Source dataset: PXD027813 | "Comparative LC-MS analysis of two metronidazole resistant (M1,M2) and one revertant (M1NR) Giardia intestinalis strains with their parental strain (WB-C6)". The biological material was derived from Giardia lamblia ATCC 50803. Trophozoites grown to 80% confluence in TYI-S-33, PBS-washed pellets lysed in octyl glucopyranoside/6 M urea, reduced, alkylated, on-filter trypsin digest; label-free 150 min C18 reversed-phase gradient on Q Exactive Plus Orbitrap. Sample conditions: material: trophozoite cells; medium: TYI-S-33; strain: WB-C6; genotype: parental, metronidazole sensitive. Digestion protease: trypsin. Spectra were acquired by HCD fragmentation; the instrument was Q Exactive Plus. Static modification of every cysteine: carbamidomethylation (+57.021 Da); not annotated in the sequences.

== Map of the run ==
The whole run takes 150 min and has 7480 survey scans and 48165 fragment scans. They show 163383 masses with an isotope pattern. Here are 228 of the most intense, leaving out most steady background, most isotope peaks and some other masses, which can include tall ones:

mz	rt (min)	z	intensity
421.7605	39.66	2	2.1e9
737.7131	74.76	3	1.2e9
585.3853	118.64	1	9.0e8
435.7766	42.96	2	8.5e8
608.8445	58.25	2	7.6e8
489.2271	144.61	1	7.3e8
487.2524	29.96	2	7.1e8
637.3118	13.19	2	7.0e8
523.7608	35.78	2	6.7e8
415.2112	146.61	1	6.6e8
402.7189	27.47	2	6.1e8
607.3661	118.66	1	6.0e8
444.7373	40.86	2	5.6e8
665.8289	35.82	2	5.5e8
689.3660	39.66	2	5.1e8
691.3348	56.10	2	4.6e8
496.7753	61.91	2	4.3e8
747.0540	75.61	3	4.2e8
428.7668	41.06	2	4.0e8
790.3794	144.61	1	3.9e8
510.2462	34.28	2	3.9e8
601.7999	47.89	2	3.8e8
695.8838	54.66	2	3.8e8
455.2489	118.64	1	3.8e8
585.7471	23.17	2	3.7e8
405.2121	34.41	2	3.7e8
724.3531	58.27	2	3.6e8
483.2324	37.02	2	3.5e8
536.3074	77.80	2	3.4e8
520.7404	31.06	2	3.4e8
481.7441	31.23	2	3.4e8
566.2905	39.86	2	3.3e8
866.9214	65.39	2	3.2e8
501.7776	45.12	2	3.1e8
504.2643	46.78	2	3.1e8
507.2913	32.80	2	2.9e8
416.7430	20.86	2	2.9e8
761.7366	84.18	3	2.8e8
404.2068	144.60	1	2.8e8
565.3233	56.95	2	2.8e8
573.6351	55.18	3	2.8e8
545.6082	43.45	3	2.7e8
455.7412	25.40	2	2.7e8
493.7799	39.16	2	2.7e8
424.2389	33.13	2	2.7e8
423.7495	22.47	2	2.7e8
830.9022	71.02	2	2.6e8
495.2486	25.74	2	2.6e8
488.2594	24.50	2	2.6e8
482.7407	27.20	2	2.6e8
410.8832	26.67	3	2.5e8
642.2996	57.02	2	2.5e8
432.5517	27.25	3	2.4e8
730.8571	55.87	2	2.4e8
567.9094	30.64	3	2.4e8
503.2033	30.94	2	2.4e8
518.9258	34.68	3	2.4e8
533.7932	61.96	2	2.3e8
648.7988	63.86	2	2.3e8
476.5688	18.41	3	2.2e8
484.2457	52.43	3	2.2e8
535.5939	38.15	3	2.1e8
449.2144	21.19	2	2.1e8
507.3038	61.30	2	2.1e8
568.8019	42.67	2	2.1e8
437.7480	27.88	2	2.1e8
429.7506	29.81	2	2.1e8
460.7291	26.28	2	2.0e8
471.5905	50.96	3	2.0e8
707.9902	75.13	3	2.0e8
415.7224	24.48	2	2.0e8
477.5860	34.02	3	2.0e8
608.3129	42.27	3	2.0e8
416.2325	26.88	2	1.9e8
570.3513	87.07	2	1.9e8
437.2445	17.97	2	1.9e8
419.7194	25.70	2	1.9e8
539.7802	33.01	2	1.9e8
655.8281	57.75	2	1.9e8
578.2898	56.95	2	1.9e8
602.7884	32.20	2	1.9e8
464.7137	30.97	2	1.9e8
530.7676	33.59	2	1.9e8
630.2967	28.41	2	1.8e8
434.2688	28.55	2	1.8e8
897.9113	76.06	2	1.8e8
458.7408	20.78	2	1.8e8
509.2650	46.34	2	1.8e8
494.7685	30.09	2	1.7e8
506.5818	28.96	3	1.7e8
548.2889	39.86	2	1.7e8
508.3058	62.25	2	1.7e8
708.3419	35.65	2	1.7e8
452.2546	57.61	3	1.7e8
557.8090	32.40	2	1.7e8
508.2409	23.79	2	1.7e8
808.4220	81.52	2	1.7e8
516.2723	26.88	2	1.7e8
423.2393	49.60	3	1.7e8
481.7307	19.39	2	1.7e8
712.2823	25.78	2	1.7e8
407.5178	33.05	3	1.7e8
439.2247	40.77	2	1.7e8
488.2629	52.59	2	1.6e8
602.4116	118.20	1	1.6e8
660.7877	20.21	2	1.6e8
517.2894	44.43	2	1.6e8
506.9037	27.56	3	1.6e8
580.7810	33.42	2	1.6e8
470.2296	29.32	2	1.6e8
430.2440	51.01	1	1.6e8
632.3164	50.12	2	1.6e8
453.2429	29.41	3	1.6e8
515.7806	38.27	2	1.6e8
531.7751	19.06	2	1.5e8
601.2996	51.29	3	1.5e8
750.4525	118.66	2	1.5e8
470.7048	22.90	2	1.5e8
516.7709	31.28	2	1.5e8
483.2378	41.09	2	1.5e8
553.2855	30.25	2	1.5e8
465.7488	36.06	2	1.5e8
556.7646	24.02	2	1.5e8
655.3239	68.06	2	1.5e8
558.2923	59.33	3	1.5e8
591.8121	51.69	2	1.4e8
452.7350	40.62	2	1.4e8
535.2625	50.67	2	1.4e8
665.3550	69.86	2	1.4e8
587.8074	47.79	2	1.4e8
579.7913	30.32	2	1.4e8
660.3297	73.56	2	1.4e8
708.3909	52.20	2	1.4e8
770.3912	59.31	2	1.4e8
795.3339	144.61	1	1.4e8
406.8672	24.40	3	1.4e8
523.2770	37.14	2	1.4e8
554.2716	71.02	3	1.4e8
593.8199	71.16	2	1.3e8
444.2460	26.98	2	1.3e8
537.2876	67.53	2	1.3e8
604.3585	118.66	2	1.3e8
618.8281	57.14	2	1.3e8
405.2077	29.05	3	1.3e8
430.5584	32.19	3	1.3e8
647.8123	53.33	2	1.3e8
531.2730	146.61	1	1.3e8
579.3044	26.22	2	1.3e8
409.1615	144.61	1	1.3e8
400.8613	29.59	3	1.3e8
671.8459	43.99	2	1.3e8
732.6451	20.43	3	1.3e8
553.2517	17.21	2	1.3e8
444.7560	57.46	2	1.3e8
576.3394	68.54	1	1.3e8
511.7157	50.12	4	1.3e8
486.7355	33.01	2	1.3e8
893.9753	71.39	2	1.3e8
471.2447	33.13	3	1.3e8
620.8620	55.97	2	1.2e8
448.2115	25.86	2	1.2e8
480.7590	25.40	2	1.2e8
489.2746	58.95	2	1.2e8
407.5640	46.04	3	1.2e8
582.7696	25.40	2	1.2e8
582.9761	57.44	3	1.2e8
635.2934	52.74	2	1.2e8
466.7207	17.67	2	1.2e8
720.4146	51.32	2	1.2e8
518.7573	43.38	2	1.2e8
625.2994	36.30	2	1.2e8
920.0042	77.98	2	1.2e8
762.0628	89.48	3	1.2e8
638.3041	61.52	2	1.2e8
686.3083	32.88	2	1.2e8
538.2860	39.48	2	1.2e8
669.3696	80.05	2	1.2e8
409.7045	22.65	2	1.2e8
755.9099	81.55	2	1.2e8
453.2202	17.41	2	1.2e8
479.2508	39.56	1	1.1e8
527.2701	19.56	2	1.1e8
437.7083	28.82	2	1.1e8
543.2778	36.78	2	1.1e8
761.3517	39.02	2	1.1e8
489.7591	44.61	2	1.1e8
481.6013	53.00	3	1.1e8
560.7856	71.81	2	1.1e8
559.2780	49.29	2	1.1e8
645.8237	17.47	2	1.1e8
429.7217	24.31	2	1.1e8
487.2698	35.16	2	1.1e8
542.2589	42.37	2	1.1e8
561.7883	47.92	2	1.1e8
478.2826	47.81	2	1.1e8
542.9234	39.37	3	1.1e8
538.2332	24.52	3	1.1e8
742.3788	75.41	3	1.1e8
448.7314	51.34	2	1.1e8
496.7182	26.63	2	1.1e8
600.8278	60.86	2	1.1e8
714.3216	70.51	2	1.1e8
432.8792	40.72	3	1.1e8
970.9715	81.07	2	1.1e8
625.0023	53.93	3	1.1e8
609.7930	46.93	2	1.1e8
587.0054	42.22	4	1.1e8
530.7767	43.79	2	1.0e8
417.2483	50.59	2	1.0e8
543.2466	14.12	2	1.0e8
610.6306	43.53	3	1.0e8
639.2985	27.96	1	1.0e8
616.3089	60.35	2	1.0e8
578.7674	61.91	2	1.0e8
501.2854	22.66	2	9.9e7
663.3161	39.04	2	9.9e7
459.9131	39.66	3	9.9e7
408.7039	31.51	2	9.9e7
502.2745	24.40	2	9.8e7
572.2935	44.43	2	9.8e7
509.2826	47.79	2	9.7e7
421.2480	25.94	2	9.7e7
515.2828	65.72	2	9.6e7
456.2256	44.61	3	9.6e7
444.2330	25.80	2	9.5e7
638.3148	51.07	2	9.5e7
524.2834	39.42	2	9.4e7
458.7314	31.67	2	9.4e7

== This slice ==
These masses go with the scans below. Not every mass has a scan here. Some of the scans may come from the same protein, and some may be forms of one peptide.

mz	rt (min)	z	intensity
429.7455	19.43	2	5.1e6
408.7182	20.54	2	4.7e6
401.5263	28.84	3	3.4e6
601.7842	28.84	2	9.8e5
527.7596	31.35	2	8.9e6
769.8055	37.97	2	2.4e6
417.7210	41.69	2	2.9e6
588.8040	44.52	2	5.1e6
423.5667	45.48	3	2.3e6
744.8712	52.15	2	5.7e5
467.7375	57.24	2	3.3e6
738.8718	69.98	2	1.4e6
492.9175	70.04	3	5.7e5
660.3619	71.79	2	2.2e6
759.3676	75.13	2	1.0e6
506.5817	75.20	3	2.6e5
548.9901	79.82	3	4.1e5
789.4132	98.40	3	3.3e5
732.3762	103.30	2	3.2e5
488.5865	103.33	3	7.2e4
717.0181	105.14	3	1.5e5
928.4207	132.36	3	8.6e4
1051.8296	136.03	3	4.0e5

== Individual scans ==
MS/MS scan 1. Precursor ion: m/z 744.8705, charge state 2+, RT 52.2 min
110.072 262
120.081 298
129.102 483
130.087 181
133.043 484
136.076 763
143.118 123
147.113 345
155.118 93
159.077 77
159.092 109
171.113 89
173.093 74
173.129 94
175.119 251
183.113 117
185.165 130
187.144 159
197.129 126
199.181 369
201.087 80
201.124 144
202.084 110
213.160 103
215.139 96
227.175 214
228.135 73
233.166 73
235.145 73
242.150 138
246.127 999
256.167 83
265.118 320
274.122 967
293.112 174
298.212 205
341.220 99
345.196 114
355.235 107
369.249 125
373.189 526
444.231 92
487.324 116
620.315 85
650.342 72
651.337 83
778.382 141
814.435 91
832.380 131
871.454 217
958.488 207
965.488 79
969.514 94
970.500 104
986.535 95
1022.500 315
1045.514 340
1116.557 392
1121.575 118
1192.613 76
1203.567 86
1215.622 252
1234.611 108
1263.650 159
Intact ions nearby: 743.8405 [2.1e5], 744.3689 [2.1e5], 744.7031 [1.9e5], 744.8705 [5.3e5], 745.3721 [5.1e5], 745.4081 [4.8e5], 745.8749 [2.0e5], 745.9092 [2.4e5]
Annotation: 147.113 = y1 +K, 487.324 = y4 +QLV, 814.435 = y7 +PDD, 871.454 = y8 +G, 958.488 = y9 +S, 1045.514 = y10 +S, 1116.557 = y11 +A, 1215.622 = y12 +V, 274.122 = b2 +CL, 373.189 = b3 +V, 444.231 = b4 +A, 129.102 = y1-H2O, 130.087 = y1-NH3, 133.043 = a1, 246.127 = a2, 345.196 = a3, 143.118 = internal VA-CO, 159.077 = internal AS, 171.113 = internal VA, 185.165 = internal LV-CO, 213.160 = internal LV, 242.150 = internal QL, 341.220 = internal QLV
Call: CLVASSGPDDQLVK, firm

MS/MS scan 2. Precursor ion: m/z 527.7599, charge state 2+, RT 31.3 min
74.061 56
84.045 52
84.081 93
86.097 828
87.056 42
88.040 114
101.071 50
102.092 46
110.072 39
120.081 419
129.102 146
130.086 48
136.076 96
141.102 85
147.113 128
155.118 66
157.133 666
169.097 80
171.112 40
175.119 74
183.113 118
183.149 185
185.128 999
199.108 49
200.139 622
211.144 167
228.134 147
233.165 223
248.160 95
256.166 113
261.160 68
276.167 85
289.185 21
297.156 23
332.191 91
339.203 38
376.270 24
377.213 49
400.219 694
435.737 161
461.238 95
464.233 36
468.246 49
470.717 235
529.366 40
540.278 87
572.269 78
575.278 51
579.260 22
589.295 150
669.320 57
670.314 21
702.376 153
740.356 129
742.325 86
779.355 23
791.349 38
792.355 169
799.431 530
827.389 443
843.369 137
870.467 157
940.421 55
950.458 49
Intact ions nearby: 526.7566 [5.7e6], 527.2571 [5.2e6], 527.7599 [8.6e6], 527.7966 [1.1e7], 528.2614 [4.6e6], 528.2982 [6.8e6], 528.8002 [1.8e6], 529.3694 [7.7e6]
Annotation: 175.119 = y1 +R, 276.167 = y2 +T, 377.213 = y3 +T, 540.278 = y4 +Y, 669.320 = y5 +E, 740.356 = y6 +A, 827.389 = y7 +S, 228.134 = b2 +NL, 779.355 = b7, 297.156 = b3-H2O, 87.056 = a1, 200.139 = a2, 74.061 = T immonium, 84.045 = E-H2O immonium, 86.097 = L/I immonium, 136.076 = Y immonium
Call: NLSAEYTTR, good
Another precursor seems to contribute: LPTYDSETK/2 at m/z 527.26, with 147.113 = y1, 211.144 = b2, 248.160 = y2, 464.233 = y4, 579.260 = y5, 742.325 = y6, 843.369 = y7, 940.421 = y8

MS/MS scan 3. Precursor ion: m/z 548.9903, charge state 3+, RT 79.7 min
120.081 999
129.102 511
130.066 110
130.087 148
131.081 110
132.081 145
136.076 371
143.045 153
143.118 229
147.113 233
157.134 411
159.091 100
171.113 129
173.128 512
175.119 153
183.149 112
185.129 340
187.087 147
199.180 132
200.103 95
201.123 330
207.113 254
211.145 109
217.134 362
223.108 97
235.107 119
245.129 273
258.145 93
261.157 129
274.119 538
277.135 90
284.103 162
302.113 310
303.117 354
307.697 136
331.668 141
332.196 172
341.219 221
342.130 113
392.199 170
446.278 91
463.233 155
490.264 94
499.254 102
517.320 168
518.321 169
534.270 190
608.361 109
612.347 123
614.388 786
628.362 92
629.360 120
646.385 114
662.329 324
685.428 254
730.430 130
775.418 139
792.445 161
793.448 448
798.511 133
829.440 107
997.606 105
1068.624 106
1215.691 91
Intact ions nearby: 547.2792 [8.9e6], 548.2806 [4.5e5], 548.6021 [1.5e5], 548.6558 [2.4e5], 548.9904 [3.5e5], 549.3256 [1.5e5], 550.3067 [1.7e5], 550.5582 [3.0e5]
Annotation: 147.113 = y1 +K, 614.388 = y5, 307.697 = y5++, 685.428 = y6 +A, 798.511 = y7 +L, 997.606 = y9 +AQ, 608.361 = y11++ +FA, 185.129 = b2 +IA, 129.102 = y1-H2O, 130.087 = y1-NH3, 258.145 = y2-H2O, 130.066 = y2-NH3++, 157.134 = a2, 392.199 = internal PFF, 463.233 = internal APFF, 534.270 = internal PFFAA, 662.329 = internal PFFAAQ, 120.081 = F immonium
Call: IAPFFAAQLAPLKEK via the M+1 peak, firm

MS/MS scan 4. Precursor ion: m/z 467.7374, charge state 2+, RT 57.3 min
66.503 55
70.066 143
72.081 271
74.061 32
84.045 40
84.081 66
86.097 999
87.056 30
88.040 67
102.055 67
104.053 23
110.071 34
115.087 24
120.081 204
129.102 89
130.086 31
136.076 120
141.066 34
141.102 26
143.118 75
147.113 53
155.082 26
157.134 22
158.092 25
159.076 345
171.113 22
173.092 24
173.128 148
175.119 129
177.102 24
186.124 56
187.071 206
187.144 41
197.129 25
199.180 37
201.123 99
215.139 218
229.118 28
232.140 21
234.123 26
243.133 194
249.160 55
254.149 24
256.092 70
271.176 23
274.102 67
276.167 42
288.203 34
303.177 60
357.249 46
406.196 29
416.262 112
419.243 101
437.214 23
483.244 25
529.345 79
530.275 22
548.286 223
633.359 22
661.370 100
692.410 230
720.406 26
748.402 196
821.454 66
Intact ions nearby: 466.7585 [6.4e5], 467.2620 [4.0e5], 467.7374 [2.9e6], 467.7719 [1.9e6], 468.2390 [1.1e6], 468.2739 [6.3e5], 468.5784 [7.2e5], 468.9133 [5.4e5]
Annotation: 175.119 = y1 +R, 288.203 = y2 +L, 419.243 = y3 +M, 548.286 = y4 +E, 661.370 = y5 +L, 748.402 = y6 +S, 187.071 = b2 +DA, 274.102 = b3 +S, 158.092 = y1-NH3, 271.176 = y2-NH3, 530.275 = y4-H2O, 256.092 = b3-H2O, 88.040 = a1, 159.076 = a2, 173.128 = internal SL-CO, 201.123 = internal SL, 84.045 = E-H2O immonium, 86.097 = L/I immonium, 102.055 = E immonium, 104.053 = M immonium
Call: DASLEMLR, firm
Another precursor seems to contribute: IEYLLAGR/2 at m/z 467.77, with 232.140 = y2, 243.133 = b2, 303.177 = y3, 406.196 = b3, 416.262 = y4, 529.345 = y5, 692.410 = y6, 821.454 = y7

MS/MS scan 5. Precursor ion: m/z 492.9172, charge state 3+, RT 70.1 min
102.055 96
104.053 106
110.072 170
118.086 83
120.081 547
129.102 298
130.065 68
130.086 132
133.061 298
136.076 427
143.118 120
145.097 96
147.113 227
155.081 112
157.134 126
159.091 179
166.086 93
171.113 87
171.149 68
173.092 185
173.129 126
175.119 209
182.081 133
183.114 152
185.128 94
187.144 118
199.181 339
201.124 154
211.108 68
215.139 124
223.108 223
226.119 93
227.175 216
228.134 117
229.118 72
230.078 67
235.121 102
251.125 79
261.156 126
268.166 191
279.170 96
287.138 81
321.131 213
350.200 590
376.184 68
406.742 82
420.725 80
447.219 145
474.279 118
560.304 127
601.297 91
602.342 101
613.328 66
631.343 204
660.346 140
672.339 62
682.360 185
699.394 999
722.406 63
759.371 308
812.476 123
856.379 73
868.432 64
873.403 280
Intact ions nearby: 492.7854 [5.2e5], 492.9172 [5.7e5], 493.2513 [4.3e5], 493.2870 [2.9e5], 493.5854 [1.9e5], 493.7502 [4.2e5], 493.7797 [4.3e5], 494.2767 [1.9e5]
Annotation: 147.113 = y1 +K, 261.156 = y2 +N, 376.184 = y3 +D, 447.219 = y4 +A, 560.304 = y5 +L, 631.343 = y6 +A, 229.118 = b2 +EV, 129.102 = y1-H2O, 130.086 = y1-NH3, 613.328 = y6-H2O, 211.108 = b2-H2O, 102.055 = a1, 201.124 = a2
Call: EVSCASLVALADNK, good
Another precursor seems to contribute: ATLPQWLR/2 at m/z 492.79, with 173.092 = b2, 175.119 = y1, 474.279 = y3, 602.342 = y4, 699.394 = y5, 812.476 = y6

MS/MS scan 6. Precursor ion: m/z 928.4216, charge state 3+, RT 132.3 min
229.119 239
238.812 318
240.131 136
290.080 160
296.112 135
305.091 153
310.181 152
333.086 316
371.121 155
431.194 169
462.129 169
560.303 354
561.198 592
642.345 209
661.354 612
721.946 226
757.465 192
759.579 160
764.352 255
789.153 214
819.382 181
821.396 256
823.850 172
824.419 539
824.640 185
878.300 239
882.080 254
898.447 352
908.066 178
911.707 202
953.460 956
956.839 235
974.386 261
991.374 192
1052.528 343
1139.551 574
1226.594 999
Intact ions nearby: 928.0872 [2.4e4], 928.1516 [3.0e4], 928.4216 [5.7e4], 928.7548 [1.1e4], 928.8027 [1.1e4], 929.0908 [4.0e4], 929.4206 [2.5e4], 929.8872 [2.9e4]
Annotation: 560.303 = y5, 661.354 = y6 +T, 824.419 = y7 +Y, 953.460 = y8 +E, 1052.528 = y9 +V, 1139.551 = y10 +S, 1226.594 = y11 +S, 333.086 = b3 +DGC, 462.129 = b4 +E, 561.198 = b5 +V, 878.300 = b8 +MDA, 991.374 = b9 +I, 305.091 = a3, 229.119 = internal EV, 290.080 = internal CE, 431.194 = internal MDAI
Call: DGCEVMDAIYSTTISSVEYTANDLK via the M+1 peak, firm

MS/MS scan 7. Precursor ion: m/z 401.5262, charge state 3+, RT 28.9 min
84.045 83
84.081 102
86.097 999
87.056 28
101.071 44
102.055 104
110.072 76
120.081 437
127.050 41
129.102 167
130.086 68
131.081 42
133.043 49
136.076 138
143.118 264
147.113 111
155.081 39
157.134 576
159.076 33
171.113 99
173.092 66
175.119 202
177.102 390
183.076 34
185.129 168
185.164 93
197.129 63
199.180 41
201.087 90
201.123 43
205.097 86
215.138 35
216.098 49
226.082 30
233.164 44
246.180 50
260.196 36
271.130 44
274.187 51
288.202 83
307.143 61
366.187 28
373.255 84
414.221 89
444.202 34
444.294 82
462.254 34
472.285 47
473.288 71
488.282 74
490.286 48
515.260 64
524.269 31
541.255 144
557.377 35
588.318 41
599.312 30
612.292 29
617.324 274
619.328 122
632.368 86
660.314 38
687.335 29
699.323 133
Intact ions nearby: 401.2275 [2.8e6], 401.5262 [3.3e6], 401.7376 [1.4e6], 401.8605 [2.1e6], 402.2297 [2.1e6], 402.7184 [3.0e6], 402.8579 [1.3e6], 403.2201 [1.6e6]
Annotation: 147.113 = y1 +K, 307.143 = y2 +C, 444.202 = y3 +H, 541.255 = y4 +P, 271.130 = y4++, 612.292 = y5 +A, 699.323 = y6 +S, 205.097 = b2 +GF, 129.102 = y1-H2O, 130.086 = y1-NH3, 177.102 = a2, 84.045 = E-H2O immonium, 84.081 = K-NH3 immonium, 102.055 = E immonium, 110.072 = H immonium, 120.081 = F immonium, 133.043 = C(cam) immonium
Call: GFEAVSAPHCK, firm

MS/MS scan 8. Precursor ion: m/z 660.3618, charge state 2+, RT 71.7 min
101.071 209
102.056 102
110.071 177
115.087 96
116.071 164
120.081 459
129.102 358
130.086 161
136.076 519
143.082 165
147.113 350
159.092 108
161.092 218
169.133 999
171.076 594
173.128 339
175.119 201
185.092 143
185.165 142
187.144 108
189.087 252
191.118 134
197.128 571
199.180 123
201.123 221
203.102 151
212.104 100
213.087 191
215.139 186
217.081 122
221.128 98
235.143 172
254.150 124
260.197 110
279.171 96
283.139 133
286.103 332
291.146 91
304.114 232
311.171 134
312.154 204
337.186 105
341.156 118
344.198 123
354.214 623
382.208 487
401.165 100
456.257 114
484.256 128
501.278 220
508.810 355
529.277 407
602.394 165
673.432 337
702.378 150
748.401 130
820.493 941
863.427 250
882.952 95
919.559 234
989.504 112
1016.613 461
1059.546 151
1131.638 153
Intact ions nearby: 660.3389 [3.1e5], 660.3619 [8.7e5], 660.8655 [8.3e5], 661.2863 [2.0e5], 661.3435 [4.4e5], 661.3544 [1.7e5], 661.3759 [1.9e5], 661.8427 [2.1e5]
Annotation: 147.113 = y1 +K, 260.197 = y2 +I, 820.493 = y7, 919.559 = y8 +V, 1016.613 = y9 +P, 508.810 = y9++, 1131.638 = y10 +D, 189.087 = b2 +ST, 304.114 = b3 +D, 401.165 = b4 +P, 129.102 = y1-H2O, 130.086 = y1-NH3, 171.076 = b2-H2O, 286.103 = b3-H2O, 161.092 = a2, 312.154 = internal DPV, 344.198 = internal PVF, 101.071 = Q immonium, 120.081 = F immonium
Call: STDPVFATQLIK, firm

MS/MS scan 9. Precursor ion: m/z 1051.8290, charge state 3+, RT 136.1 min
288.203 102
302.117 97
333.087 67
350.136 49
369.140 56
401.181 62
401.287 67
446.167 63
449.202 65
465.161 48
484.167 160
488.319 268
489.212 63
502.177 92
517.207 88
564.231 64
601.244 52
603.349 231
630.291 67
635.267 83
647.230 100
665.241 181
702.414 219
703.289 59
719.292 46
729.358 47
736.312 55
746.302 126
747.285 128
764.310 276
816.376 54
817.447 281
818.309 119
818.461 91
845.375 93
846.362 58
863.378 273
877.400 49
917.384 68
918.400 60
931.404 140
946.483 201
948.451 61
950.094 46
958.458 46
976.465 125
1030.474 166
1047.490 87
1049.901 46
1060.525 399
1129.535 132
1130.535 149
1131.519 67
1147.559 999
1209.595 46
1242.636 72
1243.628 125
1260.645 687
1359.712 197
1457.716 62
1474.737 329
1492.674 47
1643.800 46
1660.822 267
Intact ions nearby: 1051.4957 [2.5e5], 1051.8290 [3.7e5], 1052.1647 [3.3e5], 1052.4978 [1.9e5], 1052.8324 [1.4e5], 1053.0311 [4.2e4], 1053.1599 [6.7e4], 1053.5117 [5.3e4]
Annotation: 288.203 = y2 +IR, 401.287 = y3 +L, 488.319 = y4 +S, 603.349 = y5 +D, 702.414 = y6 +V, 817.447 = y7 +D, 946.483 = y8 +E, 1060.525 = y9 +N, 1147.559 = y10 +S, 1260.645 = y11 +L, 1359.712 = y12 +V, 1474.737 = y13 +D, 1660.822 = y14 +W, 502.177 = b5, 665.241 = b6 +Y, 764.310 = b7 +V, 863.378 = b8 +V, 976.465 = b9 +L, 1047.490 = b10 +A, 1492.674 = b14, 1130.535 = y10-NH3, 1242.636 = y11-H2O, 1457.716 = y13-NH3, 729.358 = y13-NH3++, 1643.800 = y14-NH3, 369.140 = b4-H2O, 484.167 = b5-H2O, 647.230 = b6-H2O, 746.302 = b7-H2O, 845.375 = b8-H2O, 958.458 = b9-H2O, 736.312 = a7, 333.087 = internal CDG, 350.136 = internal ADY, 401.181 = internal WDV, 446.167 = internal CDGL, 449.202 = internal ADYV, 465.161 = internal DADY
Call: EADADYVVLACDGLWDVLSNEDVDSLIR via the M+1 peak, firm

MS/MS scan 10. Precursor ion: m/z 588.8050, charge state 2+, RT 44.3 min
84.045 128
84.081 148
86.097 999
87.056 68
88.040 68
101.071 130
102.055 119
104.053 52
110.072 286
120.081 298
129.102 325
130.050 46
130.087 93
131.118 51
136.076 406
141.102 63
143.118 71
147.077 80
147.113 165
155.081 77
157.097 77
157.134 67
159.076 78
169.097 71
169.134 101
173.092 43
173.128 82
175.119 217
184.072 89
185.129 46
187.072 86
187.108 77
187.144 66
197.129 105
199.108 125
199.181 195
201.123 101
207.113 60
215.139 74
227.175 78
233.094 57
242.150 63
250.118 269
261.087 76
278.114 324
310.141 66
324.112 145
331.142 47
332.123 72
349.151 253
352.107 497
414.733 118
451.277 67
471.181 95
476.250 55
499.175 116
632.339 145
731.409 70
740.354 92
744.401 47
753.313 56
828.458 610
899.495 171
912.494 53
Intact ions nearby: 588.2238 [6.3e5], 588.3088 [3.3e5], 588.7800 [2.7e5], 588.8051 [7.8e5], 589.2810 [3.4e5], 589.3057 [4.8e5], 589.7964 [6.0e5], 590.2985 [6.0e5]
Annotation: 175.119 = y1 +R, 476.250 = y4 +VSD, 632.339 = y6 +GV, 731.409 = y7 +V, 828.458 = y8 +P, 414.733 = y8++, 899.495 = y9 +A, 278.114 = b2 +NY, 349.151 = b3 +A, 261.087 = b2-NH3, 331.142 = b3-H2O, 332.123 = b3-NH3, 87.056 = a1, 250.118 = a2, 88.040 = D immonium, 136.076 = Y immonium
Call: NYAPVGVVSDR, firm

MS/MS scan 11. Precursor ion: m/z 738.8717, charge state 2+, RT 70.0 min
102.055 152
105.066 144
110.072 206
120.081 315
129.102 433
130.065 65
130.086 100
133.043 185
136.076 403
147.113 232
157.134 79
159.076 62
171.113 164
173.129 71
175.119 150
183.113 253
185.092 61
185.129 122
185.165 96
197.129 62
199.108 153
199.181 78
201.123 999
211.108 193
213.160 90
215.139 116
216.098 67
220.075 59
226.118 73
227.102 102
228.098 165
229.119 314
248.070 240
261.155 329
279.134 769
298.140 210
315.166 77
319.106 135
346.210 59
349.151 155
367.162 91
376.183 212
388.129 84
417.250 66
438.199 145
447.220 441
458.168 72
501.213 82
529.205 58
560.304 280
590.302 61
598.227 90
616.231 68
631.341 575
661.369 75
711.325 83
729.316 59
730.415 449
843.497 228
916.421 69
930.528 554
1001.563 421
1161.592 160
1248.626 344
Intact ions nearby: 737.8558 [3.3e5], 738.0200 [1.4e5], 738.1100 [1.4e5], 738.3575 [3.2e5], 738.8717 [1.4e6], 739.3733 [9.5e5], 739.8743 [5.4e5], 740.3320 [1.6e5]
Same neutral mass as scan 5, at another charge and at about the same time. Recurring here: scan 5's b2, y1, y2, y3, y4, y5 and y6.
Annotation: 147.113 = y1 +K, 261.155 = y2 +N, 376.183 = y3 +D, 447.220 = y4 +A, 560.304 = y5 +L, 631.341 = y6 +A, 730.415 = y7 +V, 843.497 = y8 +L, 930.528 = y9 +S, 1001.563 = y10 +A, 1161.592 = y11 +C, 1248.626 = y12 +S, 229.119 = b2 +EV, 129.102 = y1-H2O, 130.086 = y1-NH3, 211.108 = b2-H2O, 298.140 = b3-H2O, 458.168 = b4-H2O, 529.205 = b5-H2O, 102.055 = a1, 201.123 = a2, 157.134 = internal AL-CO, 159.076 = internal AS, 171.113 = internal VA, 185.129 = internal AL, 185.165 = internal LV-CO, 213.160 = internal LV, 220.075 = internal SC-CO, 248.070 = internal SC, 319.106 = internal SCA, 133.043 = C(cam) immonium
Call: EVSCASLVALADNK, firm

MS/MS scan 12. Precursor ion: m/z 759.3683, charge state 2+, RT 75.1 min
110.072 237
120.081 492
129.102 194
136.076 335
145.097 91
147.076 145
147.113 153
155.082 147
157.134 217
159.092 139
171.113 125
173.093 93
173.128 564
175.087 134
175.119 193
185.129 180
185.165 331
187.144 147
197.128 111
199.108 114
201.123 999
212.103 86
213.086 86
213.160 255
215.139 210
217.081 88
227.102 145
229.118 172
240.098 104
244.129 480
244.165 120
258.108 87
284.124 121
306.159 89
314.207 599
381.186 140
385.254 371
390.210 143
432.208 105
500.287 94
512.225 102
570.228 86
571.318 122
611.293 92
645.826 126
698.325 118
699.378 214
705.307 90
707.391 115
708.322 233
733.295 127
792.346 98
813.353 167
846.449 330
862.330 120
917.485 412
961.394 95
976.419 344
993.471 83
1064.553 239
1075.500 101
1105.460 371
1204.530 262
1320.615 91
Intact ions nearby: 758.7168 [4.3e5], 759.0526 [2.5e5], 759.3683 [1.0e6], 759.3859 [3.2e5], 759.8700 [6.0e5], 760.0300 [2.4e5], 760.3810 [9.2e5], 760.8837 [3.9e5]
Annotation: 147.076 = y1 +Q, 244.129 = y2 +P, 381.186 = y3 +H, 512.225 = y4 +M, 611.293 = y5 +V, 698.325 = y6 +S, 813.353 = y7 +D, 976.419 = y8 +Y, 1105.460 = y9 +E, 1204.530 = y10 +V, 201.123 = b2 +SI, 314.207 = b3 +I, 227.102 = y2-NH3, 173.128 = a2, 110.072 = H immonium, 136.076 = Y immonium
Call: SIIVEYDSVMHPQ, firm

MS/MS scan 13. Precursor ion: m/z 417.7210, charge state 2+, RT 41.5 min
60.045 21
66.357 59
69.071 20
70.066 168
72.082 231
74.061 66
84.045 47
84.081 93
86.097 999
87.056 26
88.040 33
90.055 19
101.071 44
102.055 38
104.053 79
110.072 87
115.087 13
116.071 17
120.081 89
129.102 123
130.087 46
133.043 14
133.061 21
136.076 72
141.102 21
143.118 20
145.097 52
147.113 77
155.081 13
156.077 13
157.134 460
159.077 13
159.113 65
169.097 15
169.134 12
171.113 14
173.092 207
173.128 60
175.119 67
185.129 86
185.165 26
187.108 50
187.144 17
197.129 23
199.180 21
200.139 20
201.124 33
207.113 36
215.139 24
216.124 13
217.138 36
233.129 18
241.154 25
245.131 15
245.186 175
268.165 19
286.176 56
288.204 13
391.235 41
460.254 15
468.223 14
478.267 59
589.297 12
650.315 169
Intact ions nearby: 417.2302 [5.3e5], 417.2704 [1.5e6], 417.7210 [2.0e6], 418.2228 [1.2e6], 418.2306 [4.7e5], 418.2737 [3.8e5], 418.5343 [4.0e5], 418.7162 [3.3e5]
Annotation: 147.113 = y1 +K, 391.235 = y3 +PF, 478.267 = y4 +S, 650.315 = y6 +GD, 185.129 = b2 +AI, 129.102 = y1-H2O, 130.087 = y1-NH3, 460.254 = y4-H2O, 157.134 = a2, 143.118 = internal IG-CO, 171.113 = internal IG, 245.131 = internal PF, 60.045 = S immonium, 70.066 = P immonium, 84.081 = K-NH3 immonium, 86.097 = L/I immonium, 88.040 = D immonium, 120.081 = F immonium
Call: AIGDSPFK, good

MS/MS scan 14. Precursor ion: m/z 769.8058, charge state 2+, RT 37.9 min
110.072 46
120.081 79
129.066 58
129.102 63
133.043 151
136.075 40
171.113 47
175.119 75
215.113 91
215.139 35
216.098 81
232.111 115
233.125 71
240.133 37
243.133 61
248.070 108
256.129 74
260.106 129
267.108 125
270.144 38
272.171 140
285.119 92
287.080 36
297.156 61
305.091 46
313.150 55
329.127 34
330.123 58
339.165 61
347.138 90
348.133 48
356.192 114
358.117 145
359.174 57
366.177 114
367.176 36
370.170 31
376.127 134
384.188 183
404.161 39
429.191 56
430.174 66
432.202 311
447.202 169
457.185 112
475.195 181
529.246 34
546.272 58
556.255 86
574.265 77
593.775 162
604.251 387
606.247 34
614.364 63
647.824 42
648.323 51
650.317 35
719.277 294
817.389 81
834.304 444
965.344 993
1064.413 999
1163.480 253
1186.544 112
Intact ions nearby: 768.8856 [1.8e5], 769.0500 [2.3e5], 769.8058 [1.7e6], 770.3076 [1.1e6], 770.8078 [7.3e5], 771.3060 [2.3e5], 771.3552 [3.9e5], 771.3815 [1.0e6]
Annotation: 175.119 = y1 +R, 272.171 = y2 +P, 432.202 = y3 +C, 604.251 = y5 +GD, 719.277 = y6 +D, 834.304 = y7 +D, 965.344 = y8 +M, 1064.413 = y9 +V, 1163.480 = y10 +V, 129.066 = b2 +AG, 216.098 = b3 +S, 376.127 = b4 +C, 475.195 = b5 +V, 574.265 = b6 +V, 358.117 = b4-H2O, 457.185 = b5-H2O, 556.255 = b6-H2O, 348.133 = a4, 447.202 = a5, 546.272 = a6, 232.111 = internal CV-CO, 248.070 = internal SC, 260.106 = internal CV, 287.080 = internal GSC-H2O, 305.091 = internal GSC, 329.127 = internal SCV-H2O, 347.138 = internal SCV, 359.174 = internal CVV, 404.161 = internal GSCV, 133.043 = C(cam) immonium
Call: AGSCVVMDDGDCPR, firm

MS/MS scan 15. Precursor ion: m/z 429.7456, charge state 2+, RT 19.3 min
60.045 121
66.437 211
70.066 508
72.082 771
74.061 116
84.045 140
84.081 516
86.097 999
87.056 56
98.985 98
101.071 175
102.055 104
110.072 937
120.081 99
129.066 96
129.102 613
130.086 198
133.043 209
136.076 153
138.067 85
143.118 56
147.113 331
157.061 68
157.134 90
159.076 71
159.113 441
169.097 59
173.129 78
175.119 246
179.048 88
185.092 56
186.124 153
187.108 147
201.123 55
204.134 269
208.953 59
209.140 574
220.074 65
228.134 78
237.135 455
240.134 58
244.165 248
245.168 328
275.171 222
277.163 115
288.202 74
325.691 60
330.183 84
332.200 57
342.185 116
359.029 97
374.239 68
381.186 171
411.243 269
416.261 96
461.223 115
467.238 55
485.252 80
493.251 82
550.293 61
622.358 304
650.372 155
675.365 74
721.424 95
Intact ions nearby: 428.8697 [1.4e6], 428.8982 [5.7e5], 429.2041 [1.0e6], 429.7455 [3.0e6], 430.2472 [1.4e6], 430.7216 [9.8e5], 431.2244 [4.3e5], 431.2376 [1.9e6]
Annotation: 147.113 = y1 +K, 204.134 = y2 +G, 275.171 = y3 +A, 374.239 = y4 +V, 622.358 = y6 +FT, 721.424 = y7 +V, 237.135 = b2 +HV, 485.252 = b4 +FT, 129.102 = y1-H2O, 130.086 = y1-NH3, 186.124 = y2-H2O, 187.108 = y2-NH3, 467.238 = b4-H2O, 209.140 = a2, 228.134 = internal VAG, 72.082 = V immonium, 74.061 = T immonium, 84.081 = K-NH3 immonium, 110.072 = H immonium, 120.081 = F immonium
Call: HVFTVAGK, firm

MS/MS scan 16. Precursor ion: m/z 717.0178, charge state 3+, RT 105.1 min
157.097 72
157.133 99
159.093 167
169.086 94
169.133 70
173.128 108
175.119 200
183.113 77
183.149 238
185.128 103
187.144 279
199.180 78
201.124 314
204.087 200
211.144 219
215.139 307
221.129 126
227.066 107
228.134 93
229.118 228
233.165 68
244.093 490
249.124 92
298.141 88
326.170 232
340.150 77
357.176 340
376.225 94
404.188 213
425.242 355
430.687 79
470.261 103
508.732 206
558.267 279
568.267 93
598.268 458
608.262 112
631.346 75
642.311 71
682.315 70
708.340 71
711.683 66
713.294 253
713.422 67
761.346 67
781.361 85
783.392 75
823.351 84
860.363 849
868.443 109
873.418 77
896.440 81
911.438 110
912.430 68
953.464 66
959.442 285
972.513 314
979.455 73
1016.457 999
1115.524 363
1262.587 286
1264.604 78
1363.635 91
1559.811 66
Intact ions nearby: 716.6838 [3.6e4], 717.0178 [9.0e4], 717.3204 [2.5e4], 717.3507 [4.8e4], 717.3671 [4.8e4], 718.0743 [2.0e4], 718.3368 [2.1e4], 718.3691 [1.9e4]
Annotation: 175.119 = y1 +R, 404.188 = y4 +GGD, 598.268 = y6 +GH, 713.294 = y7 +D, 860.363 = y8 +F, 430.687 = y8++, 959.442 = y9 +V, 1016.457 = y10 +G, 508.732 = y10++, 1115.524 = y11 +V, 558.267 = y11++, 1262.587 = y12 +F, 1363.635 = y13 +T, 682.315 = y13++, 896.440 = y17++, 244.093 = b2 +QD, 357.176 = b3 +L, 470.261 = b4 +I, 227.066 = b2-NH3, 340.150 = b3-NH3, 568.267 = b5-NH3, 868.443 = b8-H2O, 157.097 = internal VG, 173.128 = internal SI-CO, 183.113 = internal SI-H2O, 187.144 = internal IT-CO, 201.124 = internal SI, 215.139 = internal IT, 221.129 = internal TF-CO, 229.118 = internal DL, 249.124 = internal TF
Call: QDLIDSITFVGVFDGHGGDR via the M+1 peak, firm

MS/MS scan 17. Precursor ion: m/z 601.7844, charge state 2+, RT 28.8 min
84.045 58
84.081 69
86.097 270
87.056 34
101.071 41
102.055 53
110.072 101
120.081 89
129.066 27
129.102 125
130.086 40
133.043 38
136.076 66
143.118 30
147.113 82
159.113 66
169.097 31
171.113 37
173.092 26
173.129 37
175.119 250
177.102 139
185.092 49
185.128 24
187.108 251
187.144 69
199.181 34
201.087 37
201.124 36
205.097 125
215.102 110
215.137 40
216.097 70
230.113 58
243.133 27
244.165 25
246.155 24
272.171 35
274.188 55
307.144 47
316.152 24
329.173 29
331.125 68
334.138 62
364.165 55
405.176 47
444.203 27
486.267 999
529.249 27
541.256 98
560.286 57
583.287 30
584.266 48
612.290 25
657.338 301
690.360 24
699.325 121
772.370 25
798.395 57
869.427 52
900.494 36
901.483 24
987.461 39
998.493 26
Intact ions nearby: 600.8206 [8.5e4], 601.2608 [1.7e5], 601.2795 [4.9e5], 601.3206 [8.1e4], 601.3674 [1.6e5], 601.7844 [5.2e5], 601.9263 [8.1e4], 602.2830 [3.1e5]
The same neutral mass as scan 7, in a different charge state and at about the same time. Recurring here: that scan's b2, y1, y2, y3, y4, y5 and y6.
Annotation: 147.113 = y1 +K, 307.144 = y2 +C, 444.203 = y3 +H, 541.256 = y4 +P, 612.290 = y5 +A, 699.325 = y6 +S, 798.395 = y7 +V, 869.427 = y8 +A, 205.097 = b2 +GF, 334.138 = b3 +E, 405.176 = b4 +A, 129.102 = y1-H2O, 130.086 = y1-NH3, 177.102 = a2, 84.045 = E-H2O immonium, 84.081 = K-NH3 immonium, 102.055 = E immonium, 110.072 = H immonium, 120.081 = F immonium, 133.043 = C(cam) immonium
Call: GFEAVSAPHCK, firm

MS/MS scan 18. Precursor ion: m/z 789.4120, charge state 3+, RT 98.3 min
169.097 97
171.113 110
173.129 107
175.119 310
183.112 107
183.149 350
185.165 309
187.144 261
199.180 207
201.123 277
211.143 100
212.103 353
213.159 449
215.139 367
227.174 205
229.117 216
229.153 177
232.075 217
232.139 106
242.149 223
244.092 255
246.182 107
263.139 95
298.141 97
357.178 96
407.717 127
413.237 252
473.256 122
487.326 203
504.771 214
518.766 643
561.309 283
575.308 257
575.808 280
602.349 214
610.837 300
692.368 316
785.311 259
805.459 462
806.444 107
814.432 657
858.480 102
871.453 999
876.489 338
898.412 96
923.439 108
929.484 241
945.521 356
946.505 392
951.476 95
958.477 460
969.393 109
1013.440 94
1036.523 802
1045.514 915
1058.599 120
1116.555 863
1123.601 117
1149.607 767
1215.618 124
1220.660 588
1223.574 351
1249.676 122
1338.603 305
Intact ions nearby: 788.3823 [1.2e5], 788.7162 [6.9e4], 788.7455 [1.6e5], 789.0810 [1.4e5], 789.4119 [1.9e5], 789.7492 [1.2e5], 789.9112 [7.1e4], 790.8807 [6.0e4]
Annotation: 246.182 = y2 +VK, 487.326 = y4 +QL, 602.349 = y5 +D, 814.432 = y7 +PD, 407.717 = y7++, 871.453 = y8 +G, 958.477 = y9 +S, 1045.514 = y10 +S, 1116.555 = y11 +A, 1215.618 = y12 +V, 692.368 = b6, 805.459 = b7 +I, 876.489 = b8 +A, 1036.523 = b9 +C, 518.766 = b9++, 1149.607 = b10 +L, 575.308 = b10++, 229.153 = y2-NH3, 858.480 = b8-H2O, 215.139 = a2, 171.113 = internal VA, 185.165 = internal LV-CO, 199.180 = internal LL-CO, 213.159 = internal LV, 227.174 = internal LL, 232.075 = internal AC, 242.149 = internal LQ, 244.092 = internal DQ, 357.178 = internal DQL, 575.808 = b10++ isotope
Call: ELLQHAIACLVASSGPDDQLVK via the M+2 peak, firm

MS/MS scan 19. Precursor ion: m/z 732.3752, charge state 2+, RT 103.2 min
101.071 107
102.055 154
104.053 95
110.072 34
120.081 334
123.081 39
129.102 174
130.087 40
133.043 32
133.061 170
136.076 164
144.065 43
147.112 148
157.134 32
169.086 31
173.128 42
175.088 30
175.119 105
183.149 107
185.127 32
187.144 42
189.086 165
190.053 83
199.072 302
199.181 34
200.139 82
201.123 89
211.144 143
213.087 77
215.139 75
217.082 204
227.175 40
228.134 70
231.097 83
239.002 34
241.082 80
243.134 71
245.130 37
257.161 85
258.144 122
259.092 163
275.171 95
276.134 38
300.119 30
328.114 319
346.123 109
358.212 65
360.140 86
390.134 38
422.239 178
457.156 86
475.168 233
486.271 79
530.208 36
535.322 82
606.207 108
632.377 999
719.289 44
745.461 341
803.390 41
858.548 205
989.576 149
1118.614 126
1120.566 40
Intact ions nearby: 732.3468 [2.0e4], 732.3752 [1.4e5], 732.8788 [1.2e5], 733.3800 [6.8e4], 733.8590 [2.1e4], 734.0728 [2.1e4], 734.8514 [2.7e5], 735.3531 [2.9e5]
Annotation: 147.112 = y1 +K, 275.171 = y2 +Q, 422.239 = y3 +F, 535.322 = y4 +L, 632.377 = y5 +P, 745.461 = y6 +L, 858.548 = y7 +L, 989.576 = y8 +M, 1118.614 = y9 +E, 217.082 = b2 +DT, 346.123 = b3 +E, 475.168 = b4 +E, 606.207 = b5 +M, 719.289 = b6 +L, 129.102 = y1-H2O, 130.087 = y1-NH3, 257.161 = y2-H2O, 258.144 = y2-NH3, 199.072 = b2-H2O, 328.114 = b3-H2O, 457.156 = b4-H2O, 189.086 = a2, 183.149 = internal LP-CO, 199.181 = internal LL-CO, 211.144 = internal LP, 213.087 = internal TE-H2O, 227.175 = internal LL, 231.097 = internal TE, 241.082 = internal EE-H2O, 245.130 = internal ML, 259.092 = internal EE, 276.134 = internal FQ, 358.212 = internal MLL, 360.140 = internal TEE, 390.134 = internal EEM, 486.271 = internal PLFQ, 101.071 = Q immonium, 102.055 = E immonium, 104.053 = M immonium, 120.081 = F immonium
Call: DTEEMLLPLFQK, firm

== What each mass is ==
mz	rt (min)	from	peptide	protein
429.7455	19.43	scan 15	HVFTVAGK	Phosphatase (A8BGW7)
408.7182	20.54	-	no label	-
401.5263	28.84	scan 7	GFEAVSAPHCK	Uncharacterized protein (A8BCJ6)
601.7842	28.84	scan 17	GFEAVSAPHCK	Uncharacterized protein (A8BCJ6)
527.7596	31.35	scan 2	NLSAEYTTR	Uncharacterized protein (A8BCJ6)
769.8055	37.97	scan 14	AGSCVVMDDGDCPR	Phosphatase (A8BGW7)
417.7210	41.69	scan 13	AIGDSPFK	Phosphatase (A8BGW7)
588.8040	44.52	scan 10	NYAPVGVVSDR	Uncharacterized protein (A8BCJ6)
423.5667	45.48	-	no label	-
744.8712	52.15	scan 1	CLVASSGPDDQLVK	Phosphatase (A8BGW7)
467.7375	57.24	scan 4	DASLEMLR	Uncharacterized protein (A8BCJ6)
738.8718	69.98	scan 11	EVSCASLVALADNK	Uncharacterized protein (A8BCJ6)
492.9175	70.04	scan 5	EVSCASLVALADNK	Uncharacterized protein (A8BCJ6)
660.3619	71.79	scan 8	STDPVFATQLIK	Phosphatase (A8BGW7)
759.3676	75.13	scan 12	SIIVEYDSVMHPQ	Phosphatase (A8BGW7)
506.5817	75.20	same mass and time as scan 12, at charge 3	SIIVEYDSVMHPQ	Phosphatase (A8BGW7)
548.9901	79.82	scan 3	IAPFFAAQLAPLKEK via the M+1 peak	Uncharacterized protein (A8BCJ6)
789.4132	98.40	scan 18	ELLQHAIACLVASSGPDDQLVK via the M+2 peak	Phosphatase (A8BGW7)
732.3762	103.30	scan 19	DTEEMLLPLFQK	Uncharacterized protein (A8BCJ6)
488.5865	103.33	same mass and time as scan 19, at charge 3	DTEEMLLPLFQK	Uncharacterized protein (A8BCJ6)
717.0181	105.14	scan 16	QDLIDSITFVGVFDGHGGDR via the M+1 peak	Phosphatase (A8BGW7)
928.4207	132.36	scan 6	DGCEVMDAIYSTTISSVEYTANDLK via the M+1 peak	Uncharacterized protein (A8BCJ6)
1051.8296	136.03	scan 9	EADADYVVLACDGLWDVLSNEDVDSLIR via the M+1 peak	Phosphatase (A8BGW7)

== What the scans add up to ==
- Scans 1, 8, 9, 12, 13, 14, 15, 16 and 18: 9 peptides of Phosphatase (GL50803_0014404, A8BGW7). These scans cover residues 35-54, 159-172, 182-189, 204-251, 265-286 and 373-385 of its 385 residues.
- Scans 2, 3, 4, 5, 6, 7, 10, 11, 17 and 19: 8 peptides of Uncharacterized protein (GL50803_0022543, A8BCJ6). These scans cover residues 590-598, 605-615, 676-687, 961-975, 1052-1062, 1077-1101, 1199-1206 and 1213-1226 of its 1310 residues.